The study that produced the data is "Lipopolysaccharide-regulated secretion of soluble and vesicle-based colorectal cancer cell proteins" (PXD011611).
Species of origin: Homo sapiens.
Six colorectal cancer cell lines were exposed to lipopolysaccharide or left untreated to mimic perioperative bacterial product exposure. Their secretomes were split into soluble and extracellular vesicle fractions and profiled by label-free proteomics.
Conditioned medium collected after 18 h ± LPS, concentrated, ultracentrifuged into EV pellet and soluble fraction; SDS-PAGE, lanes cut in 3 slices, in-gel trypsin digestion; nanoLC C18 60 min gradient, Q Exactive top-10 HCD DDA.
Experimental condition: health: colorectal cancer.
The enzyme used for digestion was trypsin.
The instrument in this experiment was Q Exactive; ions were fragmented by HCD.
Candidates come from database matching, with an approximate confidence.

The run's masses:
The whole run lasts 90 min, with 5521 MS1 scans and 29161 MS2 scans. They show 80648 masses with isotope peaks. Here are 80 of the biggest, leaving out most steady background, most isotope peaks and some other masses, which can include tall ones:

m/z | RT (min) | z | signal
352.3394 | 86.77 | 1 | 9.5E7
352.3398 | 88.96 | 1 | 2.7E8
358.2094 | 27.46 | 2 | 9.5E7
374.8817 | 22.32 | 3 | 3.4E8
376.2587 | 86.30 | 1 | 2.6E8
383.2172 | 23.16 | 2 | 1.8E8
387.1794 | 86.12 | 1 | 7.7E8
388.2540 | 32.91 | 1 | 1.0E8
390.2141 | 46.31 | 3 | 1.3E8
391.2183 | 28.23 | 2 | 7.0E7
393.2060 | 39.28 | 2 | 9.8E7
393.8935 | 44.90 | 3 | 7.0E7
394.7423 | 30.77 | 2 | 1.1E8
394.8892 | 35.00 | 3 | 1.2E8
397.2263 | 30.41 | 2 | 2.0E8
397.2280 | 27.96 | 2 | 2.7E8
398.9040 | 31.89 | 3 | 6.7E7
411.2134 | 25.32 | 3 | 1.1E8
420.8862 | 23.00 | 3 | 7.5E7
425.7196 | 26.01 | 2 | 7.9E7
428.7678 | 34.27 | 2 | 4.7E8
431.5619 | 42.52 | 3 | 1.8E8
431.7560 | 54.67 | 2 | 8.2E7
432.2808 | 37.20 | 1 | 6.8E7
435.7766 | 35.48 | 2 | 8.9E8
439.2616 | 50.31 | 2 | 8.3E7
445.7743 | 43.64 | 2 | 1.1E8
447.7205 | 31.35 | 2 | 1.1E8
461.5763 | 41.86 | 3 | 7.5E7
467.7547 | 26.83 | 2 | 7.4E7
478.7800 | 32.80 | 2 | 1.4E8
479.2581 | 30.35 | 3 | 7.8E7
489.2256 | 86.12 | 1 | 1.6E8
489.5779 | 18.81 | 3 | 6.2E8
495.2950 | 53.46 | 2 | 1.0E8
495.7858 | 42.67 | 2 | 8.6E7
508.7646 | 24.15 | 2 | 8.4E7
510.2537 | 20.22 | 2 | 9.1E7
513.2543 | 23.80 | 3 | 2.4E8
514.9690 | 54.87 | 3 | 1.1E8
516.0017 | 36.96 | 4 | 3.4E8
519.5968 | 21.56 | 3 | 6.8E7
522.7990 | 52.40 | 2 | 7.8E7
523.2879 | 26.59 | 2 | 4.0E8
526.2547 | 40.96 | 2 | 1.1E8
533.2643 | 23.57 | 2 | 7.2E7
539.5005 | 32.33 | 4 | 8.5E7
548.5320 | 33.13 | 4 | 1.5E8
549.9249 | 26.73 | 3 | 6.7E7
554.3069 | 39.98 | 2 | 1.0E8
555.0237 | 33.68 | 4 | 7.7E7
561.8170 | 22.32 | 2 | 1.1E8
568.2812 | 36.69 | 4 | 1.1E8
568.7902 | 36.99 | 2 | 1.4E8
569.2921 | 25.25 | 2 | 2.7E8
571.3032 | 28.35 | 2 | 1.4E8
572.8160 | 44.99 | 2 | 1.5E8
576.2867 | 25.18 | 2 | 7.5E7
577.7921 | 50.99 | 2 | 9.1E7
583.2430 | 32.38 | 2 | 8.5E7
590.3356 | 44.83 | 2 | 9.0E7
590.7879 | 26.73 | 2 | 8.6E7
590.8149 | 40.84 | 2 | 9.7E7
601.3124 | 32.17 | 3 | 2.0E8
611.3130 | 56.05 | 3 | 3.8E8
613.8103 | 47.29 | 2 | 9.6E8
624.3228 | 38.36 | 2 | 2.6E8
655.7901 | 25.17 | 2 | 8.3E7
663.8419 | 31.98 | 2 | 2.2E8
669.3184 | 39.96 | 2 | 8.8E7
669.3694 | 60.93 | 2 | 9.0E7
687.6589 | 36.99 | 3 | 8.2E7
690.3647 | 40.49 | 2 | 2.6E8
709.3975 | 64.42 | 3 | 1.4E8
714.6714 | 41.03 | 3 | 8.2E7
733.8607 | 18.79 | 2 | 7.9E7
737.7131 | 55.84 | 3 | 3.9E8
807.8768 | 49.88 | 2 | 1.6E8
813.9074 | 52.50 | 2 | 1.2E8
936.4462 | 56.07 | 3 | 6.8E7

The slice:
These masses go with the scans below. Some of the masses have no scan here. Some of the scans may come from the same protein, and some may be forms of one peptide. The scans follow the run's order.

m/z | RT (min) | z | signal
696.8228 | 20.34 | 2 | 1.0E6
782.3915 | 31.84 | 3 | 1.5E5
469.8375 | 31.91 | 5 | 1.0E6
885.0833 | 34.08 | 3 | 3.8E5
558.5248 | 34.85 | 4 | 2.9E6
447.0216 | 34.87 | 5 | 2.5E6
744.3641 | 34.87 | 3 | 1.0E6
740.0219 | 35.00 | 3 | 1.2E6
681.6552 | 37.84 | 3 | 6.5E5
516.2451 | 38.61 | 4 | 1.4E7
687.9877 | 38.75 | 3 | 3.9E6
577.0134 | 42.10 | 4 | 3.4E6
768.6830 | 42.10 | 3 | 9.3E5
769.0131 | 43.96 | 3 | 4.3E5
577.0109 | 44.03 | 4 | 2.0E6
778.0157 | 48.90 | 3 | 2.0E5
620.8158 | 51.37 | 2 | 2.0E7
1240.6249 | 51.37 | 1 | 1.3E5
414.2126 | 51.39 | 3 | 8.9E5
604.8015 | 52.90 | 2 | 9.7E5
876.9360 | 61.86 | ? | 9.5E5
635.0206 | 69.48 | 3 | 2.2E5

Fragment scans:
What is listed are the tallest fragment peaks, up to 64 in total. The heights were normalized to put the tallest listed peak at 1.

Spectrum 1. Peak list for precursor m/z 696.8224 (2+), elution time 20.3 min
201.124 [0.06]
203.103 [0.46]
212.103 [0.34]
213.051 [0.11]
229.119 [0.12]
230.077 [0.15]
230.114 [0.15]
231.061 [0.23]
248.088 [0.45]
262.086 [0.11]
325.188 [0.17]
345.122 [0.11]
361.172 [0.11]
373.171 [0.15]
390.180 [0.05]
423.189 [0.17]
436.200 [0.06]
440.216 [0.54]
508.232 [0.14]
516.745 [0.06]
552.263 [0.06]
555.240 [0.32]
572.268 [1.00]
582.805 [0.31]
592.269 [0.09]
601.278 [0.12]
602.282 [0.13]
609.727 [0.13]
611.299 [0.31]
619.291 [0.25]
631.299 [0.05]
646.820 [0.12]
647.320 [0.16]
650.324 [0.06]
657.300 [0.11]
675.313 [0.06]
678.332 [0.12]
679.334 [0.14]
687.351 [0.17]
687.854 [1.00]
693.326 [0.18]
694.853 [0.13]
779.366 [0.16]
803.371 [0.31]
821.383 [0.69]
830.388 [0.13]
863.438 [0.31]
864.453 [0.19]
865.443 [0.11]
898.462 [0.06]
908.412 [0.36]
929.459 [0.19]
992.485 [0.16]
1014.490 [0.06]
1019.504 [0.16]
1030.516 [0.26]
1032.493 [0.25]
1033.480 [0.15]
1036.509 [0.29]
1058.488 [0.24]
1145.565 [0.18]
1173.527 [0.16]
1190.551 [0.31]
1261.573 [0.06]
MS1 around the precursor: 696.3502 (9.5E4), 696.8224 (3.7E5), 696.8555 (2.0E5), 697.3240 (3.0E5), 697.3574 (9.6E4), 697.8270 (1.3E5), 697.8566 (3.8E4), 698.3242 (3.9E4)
Top candidate: TTC[+57.0215]TKTQPNLDN [very high, 99%]
Annotation:
572.27: y5
821.38: b7
440.22: int(PNLD)
203.10: b2
248.09: y2
212.10: int(PN)
555.24: y5-NH3
1190.55: y10
803.37: b7-H2O
1030.52: y9
231.06: y2-NH3
1145.57: b10
693.33: b6
325.19: int(PNL)
1173.53: y10-NH3
230.11: int(TQ)
230.08: y2-H2O
508.23: b9-NH3++
229.12: int(LD)
361.17: y3
345.12: b3-H2O
262.09: int(TC[+57.0215])
201.12: int(LD-CO)
516.75: b9++
675.31: b6-H2O
390.18: int(C[+57.0215]TK)

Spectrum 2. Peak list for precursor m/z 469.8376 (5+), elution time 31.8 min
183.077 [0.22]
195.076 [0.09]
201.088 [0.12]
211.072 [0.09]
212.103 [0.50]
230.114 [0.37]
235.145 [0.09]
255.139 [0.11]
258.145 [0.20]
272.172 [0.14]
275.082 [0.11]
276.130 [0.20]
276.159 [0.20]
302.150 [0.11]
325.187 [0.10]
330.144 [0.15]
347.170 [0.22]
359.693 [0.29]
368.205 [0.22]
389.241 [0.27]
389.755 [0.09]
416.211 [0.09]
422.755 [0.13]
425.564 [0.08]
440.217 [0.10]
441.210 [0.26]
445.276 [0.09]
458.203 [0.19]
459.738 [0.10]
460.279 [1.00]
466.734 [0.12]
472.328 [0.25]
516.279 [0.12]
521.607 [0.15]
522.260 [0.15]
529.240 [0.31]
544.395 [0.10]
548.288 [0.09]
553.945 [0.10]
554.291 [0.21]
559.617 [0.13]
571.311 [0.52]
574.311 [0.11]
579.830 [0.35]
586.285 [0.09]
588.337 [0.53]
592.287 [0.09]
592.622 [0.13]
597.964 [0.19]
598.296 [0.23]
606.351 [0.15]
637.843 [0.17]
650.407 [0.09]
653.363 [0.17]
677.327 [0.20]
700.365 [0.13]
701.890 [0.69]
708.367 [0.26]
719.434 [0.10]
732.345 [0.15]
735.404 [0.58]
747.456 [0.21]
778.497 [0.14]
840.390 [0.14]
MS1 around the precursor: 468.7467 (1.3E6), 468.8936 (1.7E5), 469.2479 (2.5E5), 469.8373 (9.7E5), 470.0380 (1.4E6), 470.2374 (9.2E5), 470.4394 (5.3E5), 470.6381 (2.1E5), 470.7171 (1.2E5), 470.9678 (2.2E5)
Top candidate: TQPNLDNC[+57.0215]PFHDQPHLKRK [very high, 99%]
Annotation:
701.89: y11++
571.31: y9-NH3++
212.10: b2-H2O
230.11: b2
579.83: y9++
441.21: b4
598.30: y14+++ 13C
554.29: b5
597.96: y14+++
653.36: y10++
521.61: y12+++
778.50: y6
559.62: y13+++
544.40: y4
325.19: int(PNL)
440.22: int(PNLD)
445.28: y7-NH3++
389.76: y6++
Likely interfering peptide: EAFQALEK (2+, m/z 468.24): b2 201.09, y3 389.24, y4 460.28, y5 588.34, y6 735.40

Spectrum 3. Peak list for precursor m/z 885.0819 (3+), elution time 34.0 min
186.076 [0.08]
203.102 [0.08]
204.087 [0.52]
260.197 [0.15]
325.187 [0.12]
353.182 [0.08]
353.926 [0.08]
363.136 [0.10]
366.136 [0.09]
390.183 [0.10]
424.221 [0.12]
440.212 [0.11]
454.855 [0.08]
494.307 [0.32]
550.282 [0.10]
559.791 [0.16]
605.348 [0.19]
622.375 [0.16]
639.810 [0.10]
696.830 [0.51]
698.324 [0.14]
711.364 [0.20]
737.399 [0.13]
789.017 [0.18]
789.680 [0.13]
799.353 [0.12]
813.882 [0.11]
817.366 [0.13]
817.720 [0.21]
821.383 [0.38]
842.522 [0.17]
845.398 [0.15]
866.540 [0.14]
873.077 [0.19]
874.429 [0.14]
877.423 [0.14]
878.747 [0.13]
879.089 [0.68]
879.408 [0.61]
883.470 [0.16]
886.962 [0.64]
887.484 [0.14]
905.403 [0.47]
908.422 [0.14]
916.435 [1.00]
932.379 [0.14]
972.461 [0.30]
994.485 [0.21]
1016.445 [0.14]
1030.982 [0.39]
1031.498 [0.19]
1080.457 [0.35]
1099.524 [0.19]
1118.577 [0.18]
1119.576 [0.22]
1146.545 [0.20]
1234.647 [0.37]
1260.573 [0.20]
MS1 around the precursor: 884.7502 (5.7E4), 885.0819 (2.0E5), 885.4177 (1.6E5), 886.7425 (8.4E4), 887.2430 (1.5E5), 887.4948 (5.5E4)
Top candidate: TTC[+57.0215]TKTQPNLDNC[+57.0215]PFHDQPHLK with an M+1 precursor [very high, 99%]
Annotation:
916.44: y15++
879.09: precursor-NH3+++
696.83: y11++
1030.98: y17++
821.38: b7
494.31: y4
1119.58: y9 13C
1260.57: b11
605.35: y5-NH3
1118.58: y9
559.79: y9++
622.38: y5
260.20: y2
737.40: y6
878.75: precursor-H2O+++
325.19: int(PNL)
440.21: int(PNLD)
390.18: int(C[+57.0215]TK)
363.14: b3
639.81: y10++
203.10: b2

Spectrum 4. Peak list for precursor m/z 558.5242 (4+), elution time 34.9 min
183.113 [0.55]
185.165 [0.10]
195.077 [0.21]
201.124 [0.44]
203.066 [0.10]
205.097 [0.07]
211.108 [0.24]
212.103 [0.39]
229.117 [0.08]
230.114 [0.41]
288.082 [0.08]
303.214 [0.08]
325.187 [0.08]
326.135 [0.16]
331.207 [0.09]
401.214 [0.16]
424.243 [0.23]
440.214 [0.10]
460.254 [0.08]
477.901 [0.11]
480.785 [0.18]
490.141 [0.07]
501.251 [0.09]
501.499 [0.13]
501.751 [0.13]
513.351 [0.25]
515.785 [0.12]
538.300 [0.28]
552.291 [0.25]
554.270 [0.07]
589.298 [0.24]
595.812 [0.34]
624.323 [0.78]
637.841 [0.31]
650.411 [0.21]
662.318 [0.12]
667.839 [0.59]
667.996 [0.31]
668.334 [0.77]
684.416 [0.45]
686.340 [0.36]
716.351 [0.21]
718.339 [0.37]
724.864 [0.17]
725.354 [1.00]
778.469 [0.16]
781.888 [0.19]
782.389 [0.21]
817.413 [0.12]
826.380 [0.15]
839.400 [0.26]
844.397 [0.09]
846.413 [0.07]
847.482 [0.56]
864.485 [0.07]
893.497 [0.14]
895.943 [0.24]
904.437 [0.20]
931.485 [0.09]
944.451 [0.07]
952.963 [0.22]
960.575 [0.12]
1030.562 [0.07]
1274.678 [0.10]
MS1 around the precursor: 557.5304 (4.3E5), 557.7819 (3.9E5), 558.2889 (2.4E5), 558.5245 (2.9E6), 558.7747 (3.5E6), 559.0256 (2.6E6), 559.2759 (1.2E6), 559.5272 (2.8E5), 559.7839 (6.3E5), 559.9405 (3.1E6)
Top candidate: TQPNLDNC[+71.0371]PFHDQPHLKR [high, 90%]
Annotation:
230.11: b2
212.10: b2-H2O
637.84: y10++
668.00: y16+++
839.40: y13++
895.94: y14++
952.96: y15++
650.41: y5
782.39: y12++ 13C
716.35: y11-NH3++
781.89: y12++
724.86: y11++
778.47: y6
893.50: y7
501.50: y16++++ 13C
501.75: y16++++ 13C2
515.79: y8++
1274.68: y10
440.21: int(PNLD)
501.25: y16++++
325.19: int(PNL)
303.21: y2
1030.56: y8
944.45: y15-NH3++
554.27: precursor-NH3++++

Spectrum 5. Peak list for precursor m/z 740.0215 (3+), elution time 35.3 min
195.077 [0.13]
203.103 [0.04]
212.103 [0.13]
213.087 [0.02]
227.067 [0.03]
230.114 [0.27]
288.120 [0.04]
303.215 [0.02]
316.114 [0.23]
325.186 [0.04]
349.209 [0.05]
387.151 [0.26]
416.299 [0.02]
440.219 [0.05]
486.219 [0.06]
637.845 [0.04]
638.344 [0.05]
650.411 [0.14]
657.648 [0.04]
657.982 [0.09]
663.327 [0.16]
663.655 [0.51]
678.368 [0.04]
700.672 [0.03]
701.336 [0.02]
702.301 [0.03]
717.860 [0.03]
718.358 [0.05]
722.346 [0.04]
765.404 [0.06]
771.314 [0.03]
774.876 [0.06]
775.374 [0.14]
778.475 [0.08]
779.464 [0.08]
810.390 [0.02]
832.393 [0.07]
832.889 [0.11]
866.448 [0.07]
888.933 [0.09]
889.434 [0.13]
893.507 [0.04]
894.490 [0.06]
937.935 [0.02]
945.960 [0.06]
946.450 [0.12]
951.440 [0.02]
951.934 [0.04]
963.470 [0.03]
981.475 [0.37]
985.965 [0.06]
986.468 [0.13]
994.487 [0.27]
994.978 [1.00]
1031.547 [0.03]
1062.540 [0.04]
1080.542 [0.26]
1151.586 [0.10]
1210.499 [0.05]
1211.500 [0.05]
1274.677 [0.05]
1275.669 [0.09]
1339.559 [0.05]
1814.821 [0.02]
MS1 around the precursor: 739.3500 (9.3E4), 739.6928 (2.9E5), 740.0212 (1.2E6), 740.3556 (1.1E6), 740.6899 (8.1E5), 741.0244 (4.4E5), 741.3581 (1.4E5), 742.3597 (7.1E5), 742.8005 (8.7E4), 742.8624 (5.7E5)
Compared with scan 4, the neutral mass is about 13.03 Da lighter. Shared peaks include that scan's b2, y2 and y5. Moved by the same mass, divided by the ion's charge: scan 4's y11++ to 718.36, y12++ to 775.37, y13++ to 832.89, y14++ to 889.43, y15++ to 946.45.
Top candidate: TQPNLDNC[+57.0215]PFHDQ[+0.9840]PHLKR [high, 85%]; or TQPNLDN[+0.9840]C[+57.0215]PFHDQPHLKR [very low, 5%]
Positional isomers that this scan does not fully resolve.
Annotation under the best match:
994.98: y16++
663.66: y16+++
230.11: b2
775.37: y12++
650.41: y5
212.10: b2-H2O
889.43: y14++
986.47: y16-NH3++
946.45: y15++
832.89: y13++
1275.67: y10
779.46: y6
985.97: y16-H2O++
894.49: y7
718.36: y11++
440.22: int(PNLD)
638.34: y10++
325.19: int(PNL)
1031.55: y8
303.22: y2
937.94: y15-NH3++
416.30: y3
213.09: b2-NH3

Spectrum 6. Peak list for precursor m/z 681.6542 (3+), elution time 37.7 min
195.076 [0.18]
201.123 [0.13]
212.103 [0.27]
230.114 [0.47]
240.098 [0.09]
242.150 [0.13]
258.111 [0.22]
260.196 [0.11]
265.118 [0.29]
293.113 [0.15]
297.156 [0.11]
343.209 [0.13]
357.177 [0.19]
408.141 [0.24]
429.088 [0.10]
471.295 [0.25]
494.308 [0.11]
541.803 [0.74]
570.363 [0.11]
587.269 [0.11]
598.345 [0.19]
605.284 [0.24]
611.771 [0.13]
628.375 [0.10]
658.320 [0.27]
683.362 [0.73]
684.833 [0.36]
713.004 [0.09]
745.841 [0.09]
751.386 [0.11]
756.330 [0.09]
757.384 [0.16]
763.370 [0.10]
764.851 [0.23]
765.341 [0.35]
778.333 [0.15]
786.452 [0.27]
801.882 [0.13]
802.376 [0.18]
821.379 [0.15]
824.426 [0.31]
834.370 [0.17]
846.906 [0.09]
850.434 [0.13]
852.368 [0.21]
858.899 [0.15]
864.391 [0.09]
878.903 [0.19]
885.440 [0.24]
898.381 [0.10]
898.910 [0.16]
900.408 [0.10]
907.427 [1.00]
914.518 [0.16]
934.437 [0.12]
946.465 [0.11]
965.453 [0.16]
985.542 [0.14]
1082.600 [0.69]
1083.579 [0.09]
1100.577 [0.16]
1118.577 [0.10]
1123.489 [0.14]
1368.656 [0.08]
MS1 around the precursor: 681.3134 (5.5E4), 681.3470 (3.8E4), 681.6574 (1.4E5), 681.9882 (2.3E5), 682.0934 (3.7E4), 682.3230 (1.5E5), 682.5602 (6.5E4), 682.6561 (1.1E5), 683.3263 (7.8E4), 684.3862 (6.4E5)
Top candidate: no confident match

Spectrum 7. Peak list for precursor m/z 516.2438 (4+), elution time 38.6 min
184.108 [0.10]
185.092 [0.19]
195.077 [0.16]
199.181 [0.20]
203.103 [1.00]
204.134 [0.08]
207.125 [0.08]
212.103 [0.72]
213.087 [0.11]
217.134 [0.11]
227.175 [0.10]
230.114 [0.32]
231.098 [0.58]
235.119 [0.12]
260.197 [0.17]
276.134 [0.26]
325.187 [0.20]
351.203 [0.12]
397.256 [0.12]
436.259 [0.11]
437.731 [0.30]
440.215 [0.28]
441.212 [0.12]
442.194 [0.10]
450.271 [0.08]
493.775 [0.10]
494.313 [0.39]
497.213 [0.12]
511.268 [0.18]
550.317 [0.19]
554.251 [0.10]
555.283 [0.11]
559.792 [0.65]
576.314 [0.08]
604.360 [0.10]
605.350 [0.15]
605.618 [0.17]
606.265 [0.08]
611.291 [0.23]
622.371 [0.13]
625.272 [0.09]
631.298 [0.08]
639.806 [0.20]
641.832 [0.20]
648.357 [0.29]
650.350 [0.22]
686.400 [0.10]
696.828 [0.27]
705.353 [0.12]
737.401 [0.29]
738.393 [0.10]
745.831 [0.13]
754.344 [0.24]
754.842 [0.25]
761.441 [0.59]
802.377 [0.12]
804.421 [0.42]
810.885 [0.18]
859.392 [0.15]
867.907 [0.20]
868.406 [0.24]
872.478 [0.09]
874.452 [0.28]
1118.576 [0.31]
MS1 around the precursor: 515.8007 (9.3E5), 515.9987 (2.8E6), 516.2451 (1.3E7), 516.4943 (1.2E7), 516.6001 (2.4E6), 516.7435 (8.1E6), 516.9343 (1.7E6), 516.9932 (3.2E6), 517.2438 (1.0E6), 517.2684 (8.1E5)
Top candidate: TQPNLDNC[+57.0215]PFHDQPHLK with an M+1 precursor [low, 40%]; or TQ[+0.9840]PNLDNC[+57.0215]PFHDQPHLK [very low, 25%]; or TQPN[+0.9840]LDNC[+57.0215]PFHDQPHLK [very low, 25%]
Annotation under the best match:
212.10: b2-H2O
559.79: y9++
494.31: y4
230.11: b2
1118.58: y9
437.73: y7++
737.40: y6
874.45: y7
440.22: int(PNLD)
696.83: y11++
754.84: y12++ 13C
754.34: y12++
868.41: y14++ 13C
611.29: y15+++
325.19: int(PNL)
639.81: y10++
867.91: y14++
810.89: y13++
511.27: y8++
260.20: y2
859.39: y14-NH3++
622.37: y5
745.83: y12-NH3++
441.21: b4
235.12: int(PH)
497.21: int(PFHD)
397.26: y3
802.38: y13-NH3++
213.09: b2-NH3
625.27: int(PFHDQ)
207.13: int(PH-CO)
631.30: y10-NH3++

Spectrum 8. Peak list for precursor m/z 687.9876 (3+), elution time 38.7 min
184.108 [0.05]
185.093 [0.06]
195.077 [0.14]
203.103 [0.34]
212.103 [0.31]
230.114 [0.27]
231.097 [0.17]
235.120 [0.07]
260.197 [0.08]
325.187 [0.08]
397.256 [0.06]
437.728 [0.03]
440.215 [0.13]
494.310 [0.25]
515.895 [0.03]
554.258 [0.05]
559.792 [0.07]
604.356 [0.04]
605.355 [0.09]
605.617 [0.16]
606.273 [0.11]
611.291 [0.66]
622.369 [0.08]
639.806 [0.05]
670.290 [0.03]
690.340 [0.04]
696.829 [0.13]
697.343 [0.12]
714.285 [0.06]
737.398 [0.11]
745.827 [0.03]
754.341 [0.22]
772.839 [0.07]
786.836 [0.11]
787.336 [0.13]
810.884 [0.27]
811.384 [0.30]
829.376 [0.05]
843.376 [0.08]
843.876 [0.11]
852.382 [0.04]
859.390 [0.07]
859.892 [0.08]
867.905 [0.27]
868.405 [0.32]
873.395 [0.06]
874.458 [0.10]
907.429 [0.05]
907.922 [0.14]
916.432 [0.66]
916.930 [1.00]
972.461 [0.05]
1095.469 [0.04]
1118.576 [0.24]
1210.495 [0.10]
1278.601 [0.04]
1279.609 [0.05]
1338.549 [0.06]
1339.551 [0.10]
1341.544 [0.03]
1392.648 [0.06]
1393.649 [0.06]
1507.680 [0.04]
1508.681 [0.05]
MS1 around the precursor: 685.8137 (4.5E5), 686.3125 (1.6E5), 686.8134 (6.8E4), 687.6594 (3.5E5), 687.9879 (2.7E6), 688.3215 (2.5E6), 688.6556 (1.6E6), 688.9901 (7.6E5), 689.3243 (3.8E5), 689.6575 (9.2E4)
Top candidate: TQPN[+0.9840]LDNC[+57.0215]PFHDQPHLK [very low, 35%]; or TQ[+0.9840]PNLDNC[+57.0215]PFHDQPHLK [very low, 35%]; or TQPNLDNC[+57.0215]PFHDQPHLK with an M+1 precursor [very low, 25%]
Annotation under the best match:
916.93: y15++
868.41: y14++
212.10: b2-H2O
811.38: y13++ 13C
810.88: y13++
230.11: b2
494.31: y4
1118.58: y9
754.34: y12++
907.92: y15-H2O++
696.83: y11++
737.40: y6
874.46: y7
859.89: y14-NH3++
622.37: y5
260.20: y2
559.79: y9++
859.39: y14-H2O++
235.12: int(PH)
1393.65: y11 13C
397.26: y3
1392.65: y11
1279.61: y10 13C
639.81: y10++
1508.68: y12 13C
1278.60: y10
1507.68: y12
437.73: y7++
745.83: y12-NH3++

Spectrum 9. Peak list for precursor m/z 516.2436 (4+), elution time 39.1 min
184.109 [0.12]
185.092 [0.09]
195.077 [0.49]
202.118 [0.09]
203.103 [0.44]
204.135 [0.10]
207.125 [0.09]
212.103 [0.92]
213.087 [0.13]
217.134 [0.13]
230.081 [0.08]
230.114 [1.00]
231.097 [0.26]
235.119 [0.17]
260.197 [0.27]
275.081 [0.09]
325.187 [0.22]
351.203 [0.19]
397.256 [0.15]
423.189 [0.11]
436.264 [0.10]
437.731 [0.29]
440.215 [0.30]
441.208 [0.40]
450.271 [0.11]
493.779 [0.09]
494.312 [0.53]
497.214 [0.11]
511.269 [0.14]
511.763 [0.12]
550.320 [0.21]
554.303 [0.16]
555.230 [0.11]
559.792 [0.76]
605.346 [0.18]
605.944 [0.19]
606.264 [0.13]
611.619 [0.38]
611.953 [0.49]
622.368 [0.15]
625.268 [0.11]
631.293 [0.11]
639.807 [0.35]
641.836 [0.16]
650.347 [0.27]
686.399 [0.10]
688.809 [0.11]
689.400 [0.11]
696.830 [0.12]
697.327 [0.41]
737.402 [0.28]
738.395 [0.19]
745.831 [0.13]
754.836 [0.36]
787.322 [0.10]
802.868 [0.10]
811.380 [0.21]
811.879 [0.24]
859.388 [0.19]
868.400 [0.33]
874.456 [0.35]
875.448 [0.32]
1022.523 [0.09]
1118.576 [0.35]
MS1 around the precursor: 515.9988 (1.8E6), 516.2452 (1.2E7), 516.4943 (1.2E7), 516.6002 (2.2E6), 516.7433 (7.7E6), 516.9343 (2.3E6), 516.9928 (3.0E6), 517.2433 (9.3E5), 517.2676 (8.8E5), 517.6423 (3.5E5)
Relative to scan 5, the neutral mass is about 156.10 Da lighter. Shared peaks include that scan's b2. Moved by the same mass, divided by the ion's charge: scan 5's y3 to 260.20 (y2 here), y5 to 494.31 (y4 here), y12++ to 697.33 (y11++ here), y13++ to 754.84 (y12++ here), y14++ to 811.38 (y13++ here).
Top candidate: TQPNLDN[+0.9840]C[+57.0215]PFHDQPHLK [high, 95%]
Annotation:
230.11: b2
212.10: b2-H2O
559.79: y9++
494.31: y4
611.95: y15+++ 13C
697.33: y11++
441.21: b4
611.62: y15+++
754.84: y12++
1118.58: y9
639.81: y10++
874.46: y7
868.40: y14++
440.22: int(PNLD)
437.73: y7++
737.40: y6
260.20: y2
811.88: y13++ 13C
325.19: int(PNL)
811.38: y13++
859.39: y14-H2O++
605.35: y5-NH3
235.12: int(PH)
397.26: y3
622.37: y5
511.27: y8++
745.83: y12-H2O++
213.09: b2-NH3
631.29: y10-NH3++
497.21: int(PFHD)
688.81: y11-NH3++
802.87: y13-NH3++
202.12: a2
207.13: int(PH-CO)

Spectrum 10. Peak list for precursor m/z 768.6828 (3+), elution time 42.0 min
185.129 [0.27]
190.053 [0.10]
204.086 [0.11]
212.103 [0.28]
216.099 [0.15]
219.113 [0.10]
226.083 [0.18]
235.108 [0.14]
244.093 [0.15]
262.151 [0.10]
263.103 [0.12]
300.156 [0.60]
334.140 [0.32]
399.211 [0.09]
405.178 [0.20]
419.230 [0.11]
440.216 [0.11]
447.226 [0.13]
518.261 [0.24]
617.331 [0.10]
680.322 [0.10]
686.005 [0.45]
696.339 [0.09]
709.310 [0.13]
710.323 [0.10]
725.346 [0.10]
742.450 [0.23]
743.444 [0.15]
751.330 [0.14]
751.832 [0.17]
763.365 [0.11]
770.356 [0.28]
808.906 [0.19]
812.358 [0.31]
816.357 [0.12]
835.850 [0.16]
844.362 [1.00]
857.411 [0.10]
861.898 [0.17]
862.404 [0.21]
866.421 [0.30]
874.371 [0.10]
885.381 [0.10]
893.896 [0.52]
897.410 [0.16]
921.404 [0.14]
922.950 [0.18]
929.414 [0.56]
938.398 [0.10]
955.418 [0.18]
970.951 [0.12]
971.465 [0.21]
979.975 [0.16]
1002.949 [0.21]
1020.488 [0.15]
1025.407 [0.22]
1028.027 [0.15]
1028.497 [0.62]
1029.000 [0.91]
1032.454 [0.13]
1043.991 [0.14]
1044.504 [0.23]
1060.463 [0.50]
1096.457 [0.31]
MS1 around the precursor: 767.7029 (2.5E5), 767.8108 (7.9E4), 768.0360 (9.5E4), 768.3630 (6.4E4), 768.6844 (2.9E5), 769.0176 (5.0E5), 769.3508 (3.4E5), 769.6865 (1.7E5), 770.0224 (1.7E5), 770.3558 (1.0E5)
Top candidate: ALDFAVGEYNKASNDM[+15.9949]YHSR [very high, 99%]
Annotation:
844.36: y14++
300.16: b3
929.41: y16++
893.90: y15++
1060.46: y18++
334.14: int(DFA)
812.36: y14-CH4SO++
1096.46: y9
185.13: b2
518.26: b5
1025.41: y8
1002.95: y17++
862.40: y15-CH4SO++ 13C
861.90: y15-CH4SO++
751.83: y12++ 13C
835.85: y14-NH3++
897.41: y16-CH4SO++
751.33: y12++
447.23: b4
709.31: y5
1032.45: y9-CH4SO
970.95: y17-CH4SO++
419.23: a4
885.38: y15-NH3++
617.33: b6
262.15: y2
399.21: y3

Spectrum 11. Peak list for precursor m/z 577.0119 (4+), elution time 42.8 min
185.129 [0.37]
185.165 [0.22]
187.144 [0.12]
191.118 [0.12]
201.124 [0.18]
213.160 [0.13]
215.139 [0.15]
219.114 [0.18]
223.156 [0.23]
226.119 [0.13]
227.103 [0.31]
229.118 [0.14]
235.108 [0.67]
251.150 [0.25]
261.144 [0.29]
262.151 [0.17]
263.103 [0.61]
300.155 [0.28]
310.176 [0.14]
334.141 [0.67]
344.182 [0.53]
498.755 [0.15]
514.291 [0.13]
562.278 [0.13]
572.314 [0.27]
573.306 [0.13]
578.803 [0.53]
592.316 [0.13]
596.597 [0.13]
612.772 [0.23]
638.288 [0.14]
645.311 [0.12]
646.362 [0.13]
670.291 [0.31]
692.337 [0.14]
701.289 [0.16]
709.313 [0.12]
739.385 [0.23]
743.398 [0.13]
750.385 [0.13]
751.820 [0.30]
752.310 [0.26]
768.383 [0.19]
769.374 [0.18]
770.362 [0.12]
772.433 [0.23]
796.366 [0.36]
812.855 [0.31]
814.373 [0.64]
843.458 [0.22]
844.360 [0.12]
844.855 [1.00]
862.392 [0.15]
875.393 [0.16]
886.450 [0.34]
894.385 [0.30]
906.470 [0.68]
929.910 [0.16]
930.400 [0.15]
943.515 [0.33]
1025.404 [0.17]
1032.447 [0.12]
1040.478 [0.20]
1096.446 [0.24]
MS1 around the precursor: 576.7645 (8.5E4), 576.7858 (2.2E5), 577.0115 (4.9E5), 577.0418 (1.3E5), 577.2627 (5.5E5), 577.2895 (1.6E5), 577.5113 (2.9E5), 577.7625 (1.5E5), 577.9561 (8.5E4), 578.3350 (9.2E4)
Relative to scan 10, the neutral mass is about 0.99 Da heavier. Recurring here: that scan's b2, b3, y2, y5, y8 and y9. Shifted by that mass, divided by the ion's charge: scan 10's y12++ to 751.82, y14++ to 844.86, y15++ to 894.39, y16++ to 929.91.
Top candidate: ALDFAVGEYN[+0.9840]KASNDM[+15.9949]YHSR [very high, 98%]
Annotation:
844.86: y14++
334.14: int(DFA)
185.13: b2
812.86: y14-CH4SO++
670.29: y11++
751.82: y12++
894.39: y15++
300.16: b3
1096.45: y9
612.77: y10++
262.15: y2
1025.40: y8
929.91: y16++
862.39: y15-CH4SO++
638.29: y11-CH4SO++
562.28: y4
596.60: y15+++
709.31: y5
645.31: y5-CH4SO
1032.45: y9-CH4SO

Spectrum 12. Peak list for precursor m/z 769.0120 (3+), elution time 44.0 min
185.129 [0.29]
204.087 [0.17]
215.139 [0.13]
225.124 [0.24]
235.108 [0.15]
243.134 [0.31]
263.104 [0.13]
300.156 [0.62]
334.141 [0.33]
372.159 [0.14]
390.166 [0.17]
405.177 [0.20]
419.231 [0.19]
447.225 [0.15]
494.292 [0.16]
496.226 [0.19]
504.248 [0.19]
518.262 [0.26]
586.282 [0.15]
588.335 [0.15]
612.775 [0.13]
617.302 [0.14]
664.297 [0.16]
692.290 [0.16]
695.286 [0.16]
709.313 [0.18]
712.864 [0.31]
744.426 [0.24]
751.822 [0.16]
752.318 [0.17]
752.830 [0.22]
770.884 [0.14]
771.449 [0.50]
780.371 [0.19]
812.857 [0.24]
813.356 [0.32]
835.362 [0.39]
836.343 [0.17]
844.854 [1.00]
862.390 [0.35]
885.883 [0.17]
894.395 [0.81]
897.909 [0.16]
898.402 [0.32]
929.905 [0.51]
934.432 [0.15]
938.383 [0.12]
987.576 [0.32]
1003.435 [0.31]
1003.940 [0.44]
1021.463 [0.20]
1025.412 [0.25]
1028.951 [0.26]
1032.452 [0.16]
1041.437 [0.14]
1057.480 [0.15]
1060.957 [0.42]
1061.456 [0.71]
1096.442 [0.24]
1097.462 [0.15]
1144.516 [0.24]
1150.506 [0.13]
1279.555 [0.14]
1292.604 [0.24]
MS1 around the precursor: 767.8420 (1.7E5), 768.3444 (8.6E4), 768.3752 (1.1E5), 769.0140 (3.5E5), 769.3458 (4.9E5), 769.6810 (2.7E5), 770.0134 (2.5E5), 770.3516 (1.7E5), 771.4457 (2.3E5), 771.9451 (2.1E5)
The same neutral mass as scan 11, at another charge. The peaks in common include that scan's y5, y8, y9, y10++, y12++, y14++, y15++ and y16++.
Top candidate: ALDFAVGEYN[+0.9840]KASNDM[+15.9949]YHSR [high, 95%]
Annotation:
844.85: y14++
894.40: y15++
1061.46: y18++ 13C
300.16: b3
929.91: y16++
1003.94: y17++ 13C
1060.96: y18++
862.39: y15-CH4SO++
334.14: int(DFA)
898.40: y16-CH4SO++ 13C
813.36: y14-CH4SO++ 13C
1003.44: y17++
185.13: b2
518.26: b5
1028.95: y18-CH4SO++
1025.41: y8
812.86: y14-CH4SO++
1096.44: y9
419.23: a4
709.31: y5
836.34: y14-NH3++
885.88: y15-NH3++
752.32: y12++ 13C
897.91: y16-CH4SO++
751.82: y12++
692.29: y5-NH3
1032.45: y9-CH4SO
447.23: b4
612.78: y10++
938.38: y7

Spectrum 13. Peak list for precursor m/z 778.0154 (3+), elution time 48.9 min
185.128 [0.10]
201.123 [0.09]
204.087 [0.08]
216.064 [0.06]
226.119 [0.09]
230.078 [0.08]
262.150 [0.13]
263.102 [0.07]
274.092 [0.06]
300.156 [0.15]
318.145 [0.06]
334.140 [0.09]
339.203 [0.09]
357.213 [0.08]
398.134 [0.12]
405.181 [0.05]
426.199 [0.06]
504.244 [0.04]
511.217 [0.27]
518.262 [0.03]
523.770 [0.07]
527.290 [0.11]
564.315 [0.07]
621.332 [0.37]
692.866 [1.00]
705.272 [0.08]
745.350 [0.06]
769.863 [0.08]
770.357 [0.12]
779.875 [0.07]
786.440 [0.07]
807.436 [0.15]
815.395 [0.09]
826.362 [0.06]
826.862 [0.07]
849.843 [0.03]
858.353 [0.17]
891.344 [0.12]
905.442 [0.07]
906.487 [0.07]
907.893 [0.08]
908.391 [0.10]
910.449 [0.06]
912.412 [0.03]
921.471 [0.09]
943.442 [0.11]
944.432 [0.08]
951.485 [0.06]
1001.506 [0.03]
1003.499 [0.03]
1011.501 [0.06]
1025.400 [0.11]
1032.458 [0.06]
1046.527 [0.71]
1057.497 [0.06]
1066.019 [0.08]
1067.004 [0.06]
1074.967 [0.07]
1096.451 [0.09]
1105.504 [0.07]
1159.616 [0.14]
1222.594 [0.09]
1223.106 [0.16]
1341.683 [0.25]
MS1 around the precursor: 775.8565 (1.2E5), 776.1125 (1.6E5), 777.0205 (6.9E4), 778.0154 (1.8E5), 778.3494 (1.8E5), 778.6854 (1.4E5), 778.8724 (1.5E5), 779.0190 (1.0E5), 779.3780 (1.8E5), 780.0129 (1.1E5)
Top candidate: ALDFAVGEYNK[+27.9949]ASNDM[+15.9949]YHSR [very low, 30%]; or none of these [moderate, 70%]
Annotation:
858.35: y14++
300.16: b3
262.15: y2
1025.40: y8
185.13: b2
908.39: y15++ 13C
1096.45: y9
907.89: y15++
826.86: y14-CH4SO++ 13C
826.36: y14-CH4SO++
518.26: b5
849.84: y14-NH3++

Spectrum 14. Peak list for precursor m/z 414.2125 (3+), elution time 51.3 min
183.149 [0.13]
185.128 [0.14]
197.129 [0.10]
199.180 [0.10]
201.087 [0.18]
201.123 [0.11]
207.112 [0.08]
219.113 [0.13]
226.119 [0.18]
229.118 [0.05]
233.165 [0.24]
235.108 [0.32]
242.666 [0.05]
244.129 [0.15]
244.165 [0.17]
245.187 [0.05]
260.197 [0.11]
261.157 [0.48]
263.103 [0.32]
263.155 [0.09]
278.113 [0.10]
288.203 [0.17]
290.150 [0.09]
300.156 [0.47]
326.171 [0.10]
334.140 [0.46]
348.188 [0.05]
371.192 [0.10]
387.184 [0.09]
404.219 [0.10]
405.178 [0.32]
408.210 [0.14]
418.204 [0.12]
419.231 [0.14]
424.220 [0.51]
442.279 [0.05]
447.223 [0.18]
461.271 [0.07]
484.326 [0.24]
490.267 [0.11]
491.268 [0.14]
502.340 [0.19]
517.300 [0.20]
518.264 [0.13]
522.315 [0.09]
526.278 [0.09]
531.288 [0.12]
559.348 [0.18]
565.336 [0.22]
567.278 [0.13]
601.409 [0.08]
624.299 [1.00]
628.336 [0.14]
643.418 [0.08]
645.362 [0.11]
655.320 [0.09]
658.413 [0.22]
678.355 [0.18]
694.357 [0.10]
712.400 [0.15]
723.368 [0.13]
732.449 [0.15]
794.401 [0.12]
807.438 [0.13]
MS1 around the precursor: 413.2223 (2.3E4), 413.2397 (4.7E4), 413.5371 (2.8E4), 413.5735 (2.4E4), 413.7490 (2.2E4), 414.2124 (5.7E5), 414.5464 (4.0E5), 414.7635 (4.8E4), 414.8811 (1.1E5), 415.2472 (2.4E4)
Against scan 10, the neutral mass is about 1063.41 Da lighter. Recurring here: that scan's b2, b3, b4 and b5.
Top candidate: ALDFAVGE[+14.0157]YNK [high, 90%]
Annotation:
624.30: y5
424.22: y3
261.16: y2
300.16: b3
334.14: int(DFA)
447.22: b4
244.13: y2-NH3
185.13: b2
419.23: a4
408.21: precursor-H2O+++
723.37: y6
518.26: b5
567.28: y4
794.40: y7
490.27: a5
371.19: int(AVGE[+14.0157])

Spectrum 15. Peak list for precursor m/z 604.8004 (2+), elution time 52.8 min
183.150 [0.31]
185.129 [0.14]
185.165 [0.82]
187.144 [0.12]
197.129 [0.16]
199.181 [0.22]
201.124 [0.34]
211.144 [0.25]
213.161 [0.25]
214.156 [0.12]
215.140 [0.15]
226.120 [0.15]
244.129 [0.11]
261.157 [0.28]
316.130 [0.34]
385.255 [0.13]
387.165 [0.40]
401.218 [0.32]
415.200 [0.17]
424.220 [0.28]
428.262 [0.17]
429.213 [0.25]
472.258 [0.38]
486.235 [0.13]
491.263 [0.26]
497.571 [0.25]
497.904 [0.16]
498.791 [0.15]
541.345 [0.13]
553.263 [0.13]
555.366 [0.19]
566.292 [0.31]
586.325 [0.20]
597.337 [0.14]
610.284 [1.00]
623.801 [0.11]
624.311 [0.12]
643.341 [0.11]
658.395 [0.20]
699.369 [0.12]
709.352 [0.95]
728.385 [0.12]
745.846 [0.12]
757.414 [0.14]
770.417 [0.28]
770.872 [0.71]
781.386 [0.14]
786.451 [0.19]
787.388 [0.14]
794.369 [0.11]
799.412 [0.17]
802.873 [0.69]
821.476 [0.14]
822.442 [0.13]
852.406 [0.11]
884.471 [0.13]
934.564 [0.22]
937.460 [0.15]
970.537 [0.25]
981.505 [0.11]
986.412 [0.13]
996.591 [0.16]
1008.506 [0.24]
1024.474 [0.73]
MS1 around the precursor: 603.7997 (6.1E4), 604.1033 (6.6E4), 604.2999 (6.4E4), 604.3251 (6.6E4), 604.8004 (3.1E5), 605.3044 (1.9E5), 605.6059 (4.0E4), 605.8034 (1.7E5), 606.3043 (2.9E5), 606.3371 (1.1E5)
Relative to scan 14, this peptide measures about 32.03 Da lighter. Shared peaks include scan 14's b2, y2 and y3.
Top candidate: ALD[-18.0106]FAVGEYNK [high, 90%]
Annotation:
610.28: y5
709.35: y6
1024.47: y9
316.13: int(D[-18.0106]FA)
401.22: a4
261.16: y2
424.22: y3
429.21: b4
415.20: int(D[-18.0106]FAV)
185.13: b2
553.26: y4
244.13: y2-NH3

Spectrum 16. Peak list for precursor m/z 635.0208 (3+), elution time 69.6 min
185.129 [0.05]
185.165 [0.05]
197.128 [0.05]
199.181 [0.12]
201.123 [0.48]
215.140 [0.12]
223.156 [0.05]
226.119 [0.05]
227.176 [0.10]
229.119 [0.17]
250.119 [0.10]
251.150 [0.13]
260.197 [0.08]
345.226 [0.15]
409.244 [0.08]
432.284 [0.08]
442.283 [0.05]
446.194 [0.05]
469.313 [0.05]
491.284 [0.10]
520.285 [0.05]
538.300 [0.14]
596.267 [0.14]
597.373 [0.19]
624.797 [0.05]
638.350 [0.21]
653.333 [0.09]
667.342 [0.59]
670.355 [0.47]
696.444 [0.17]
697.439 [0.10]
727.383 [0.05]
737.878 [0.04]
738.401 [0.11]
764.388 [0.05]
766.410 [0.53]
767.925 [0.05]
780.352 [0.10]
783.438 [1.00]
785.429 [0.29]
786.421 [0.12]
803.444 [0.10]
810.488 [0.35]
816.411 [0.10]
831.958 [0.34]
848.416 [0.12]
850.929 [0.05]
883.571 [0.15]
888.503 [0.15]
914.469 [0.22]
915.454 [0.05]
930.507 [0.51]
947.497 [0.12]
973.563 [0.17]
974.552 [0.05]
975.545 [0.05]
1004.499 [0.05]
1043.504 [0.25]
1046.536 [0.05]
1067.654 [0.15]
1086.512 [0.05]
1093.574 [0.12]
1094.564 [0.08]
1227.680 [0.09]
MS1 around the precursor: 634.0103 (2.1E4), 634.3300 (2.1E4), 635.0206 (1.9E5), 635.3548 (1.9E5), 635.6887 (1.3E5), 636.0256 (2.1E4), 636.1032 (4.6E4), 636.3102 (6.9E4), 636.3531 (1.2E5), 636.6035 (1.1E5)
Top candidate: KQIVAGVNYFLDVE[-18.0106]LGR [low, 55%]; or KQIVAGVNYFLD[-18.0106]VELGR [very low, 35%]; or none of these [very low, 10%]
Positional isomers that this scan does not fully resolve.
Annotation under the best match:
783.44: y7
766.41: y7-NH3
930.51: y8
670.36: y6
810.49: b8
597.37: b6
696.44: b7
345.23: y3
538.30: y5-NH3
1093.57: y9
653.33: y6-NH3
469.31: b4

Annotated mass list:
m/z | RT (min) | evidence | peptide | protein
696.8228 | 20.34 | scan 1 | TTC[+57.0215]TKTQPNLDN | CST3
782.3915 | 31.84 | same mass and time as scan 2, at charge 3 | TQPNLDNC[+57.0215]PFHDQPHLKRK | CST3
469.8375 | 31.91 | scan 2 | TQPNLDNC[+57.0215]PFHDQPHLKRK | CST3
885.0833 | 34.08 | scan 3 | TTC[+57.0215]TKTQPNLDNC[+57.0215]PFHDQPHLK with an M+1 precursor | CST3
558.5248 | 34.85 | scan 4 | TQPNLDNC[+71.0371]PFHDQPHLKR | CST3
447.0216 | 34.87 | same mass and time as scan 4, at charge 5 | TQPNLDNC[+71.0371]PFHDQPHLKR | CST3
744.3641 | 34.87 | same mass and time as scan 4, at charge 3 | TQPNLDNC[+71.0371]PFHDQPHLKR | CST3
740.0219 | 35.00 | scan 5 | TQPNLDNC[+57.0215]PFHDQ[+0.9840]PHLKR (site uncertain) | CST3
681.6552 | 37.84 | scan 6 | not assigned | -
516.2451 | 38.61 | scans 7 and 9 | TQPNLDN[+0.9840]C[+57.0215]PFHDQPHLK | CST3
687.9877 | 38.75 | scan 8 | TQPN[+0.9840]LDNC[+57.0215]PFHDQPHLK (modification uncertain) | CST3
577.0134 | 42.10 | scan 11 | ALDFAVGEYN[+0.9840]KASNDM[+15.9949]YHSR | CST3
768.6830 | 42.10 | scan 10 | ALDFAVGEYNKASNDM[+15.9949]YHSR | CST3
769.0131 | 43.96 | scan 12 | ALDFAVGEYN[+0.9840]KASNDM[+15.9949]YHSR | CST3
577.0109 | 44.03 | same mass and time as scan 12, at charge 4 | ALDFAVGEYN[+0.9840]KASNDM[+15.9949]YHSR | CST3
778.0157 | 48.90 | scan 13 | ALDFAVGEYNK[+27.9949]ASNDM[+15.9949]YHSR (only a guess) | CST3, if the peptide is right
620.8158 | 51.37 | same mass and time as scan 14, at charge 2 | ALDFAVGE[+14.0157]YNK | CST3
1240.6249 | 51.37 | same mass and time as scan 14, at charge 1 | ALDFAVGE[+14.0157]YNK | CST3
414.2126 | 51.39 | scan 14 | ALDFAVGE[+14.0157]YNK | CST3
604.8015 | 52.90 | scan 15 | ALD[-18.0106]FAVGEYNK | CST3
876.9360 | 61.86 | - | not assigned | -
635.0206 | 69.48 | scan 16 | KQIVAGVNYFLDVE[-18.0106]LGR (site uncertain) | CST3

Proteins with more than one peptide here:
- Scans 1, 2, 3, 4, 5, 7, 8, 9, 10, 11, 12, 14, 15 and 16: 8 peptides of Cystatin-C (CST3, P01034). These scans cover residues 52-71 and 80-120 of its 146 residues. Scan 13 may belong here too.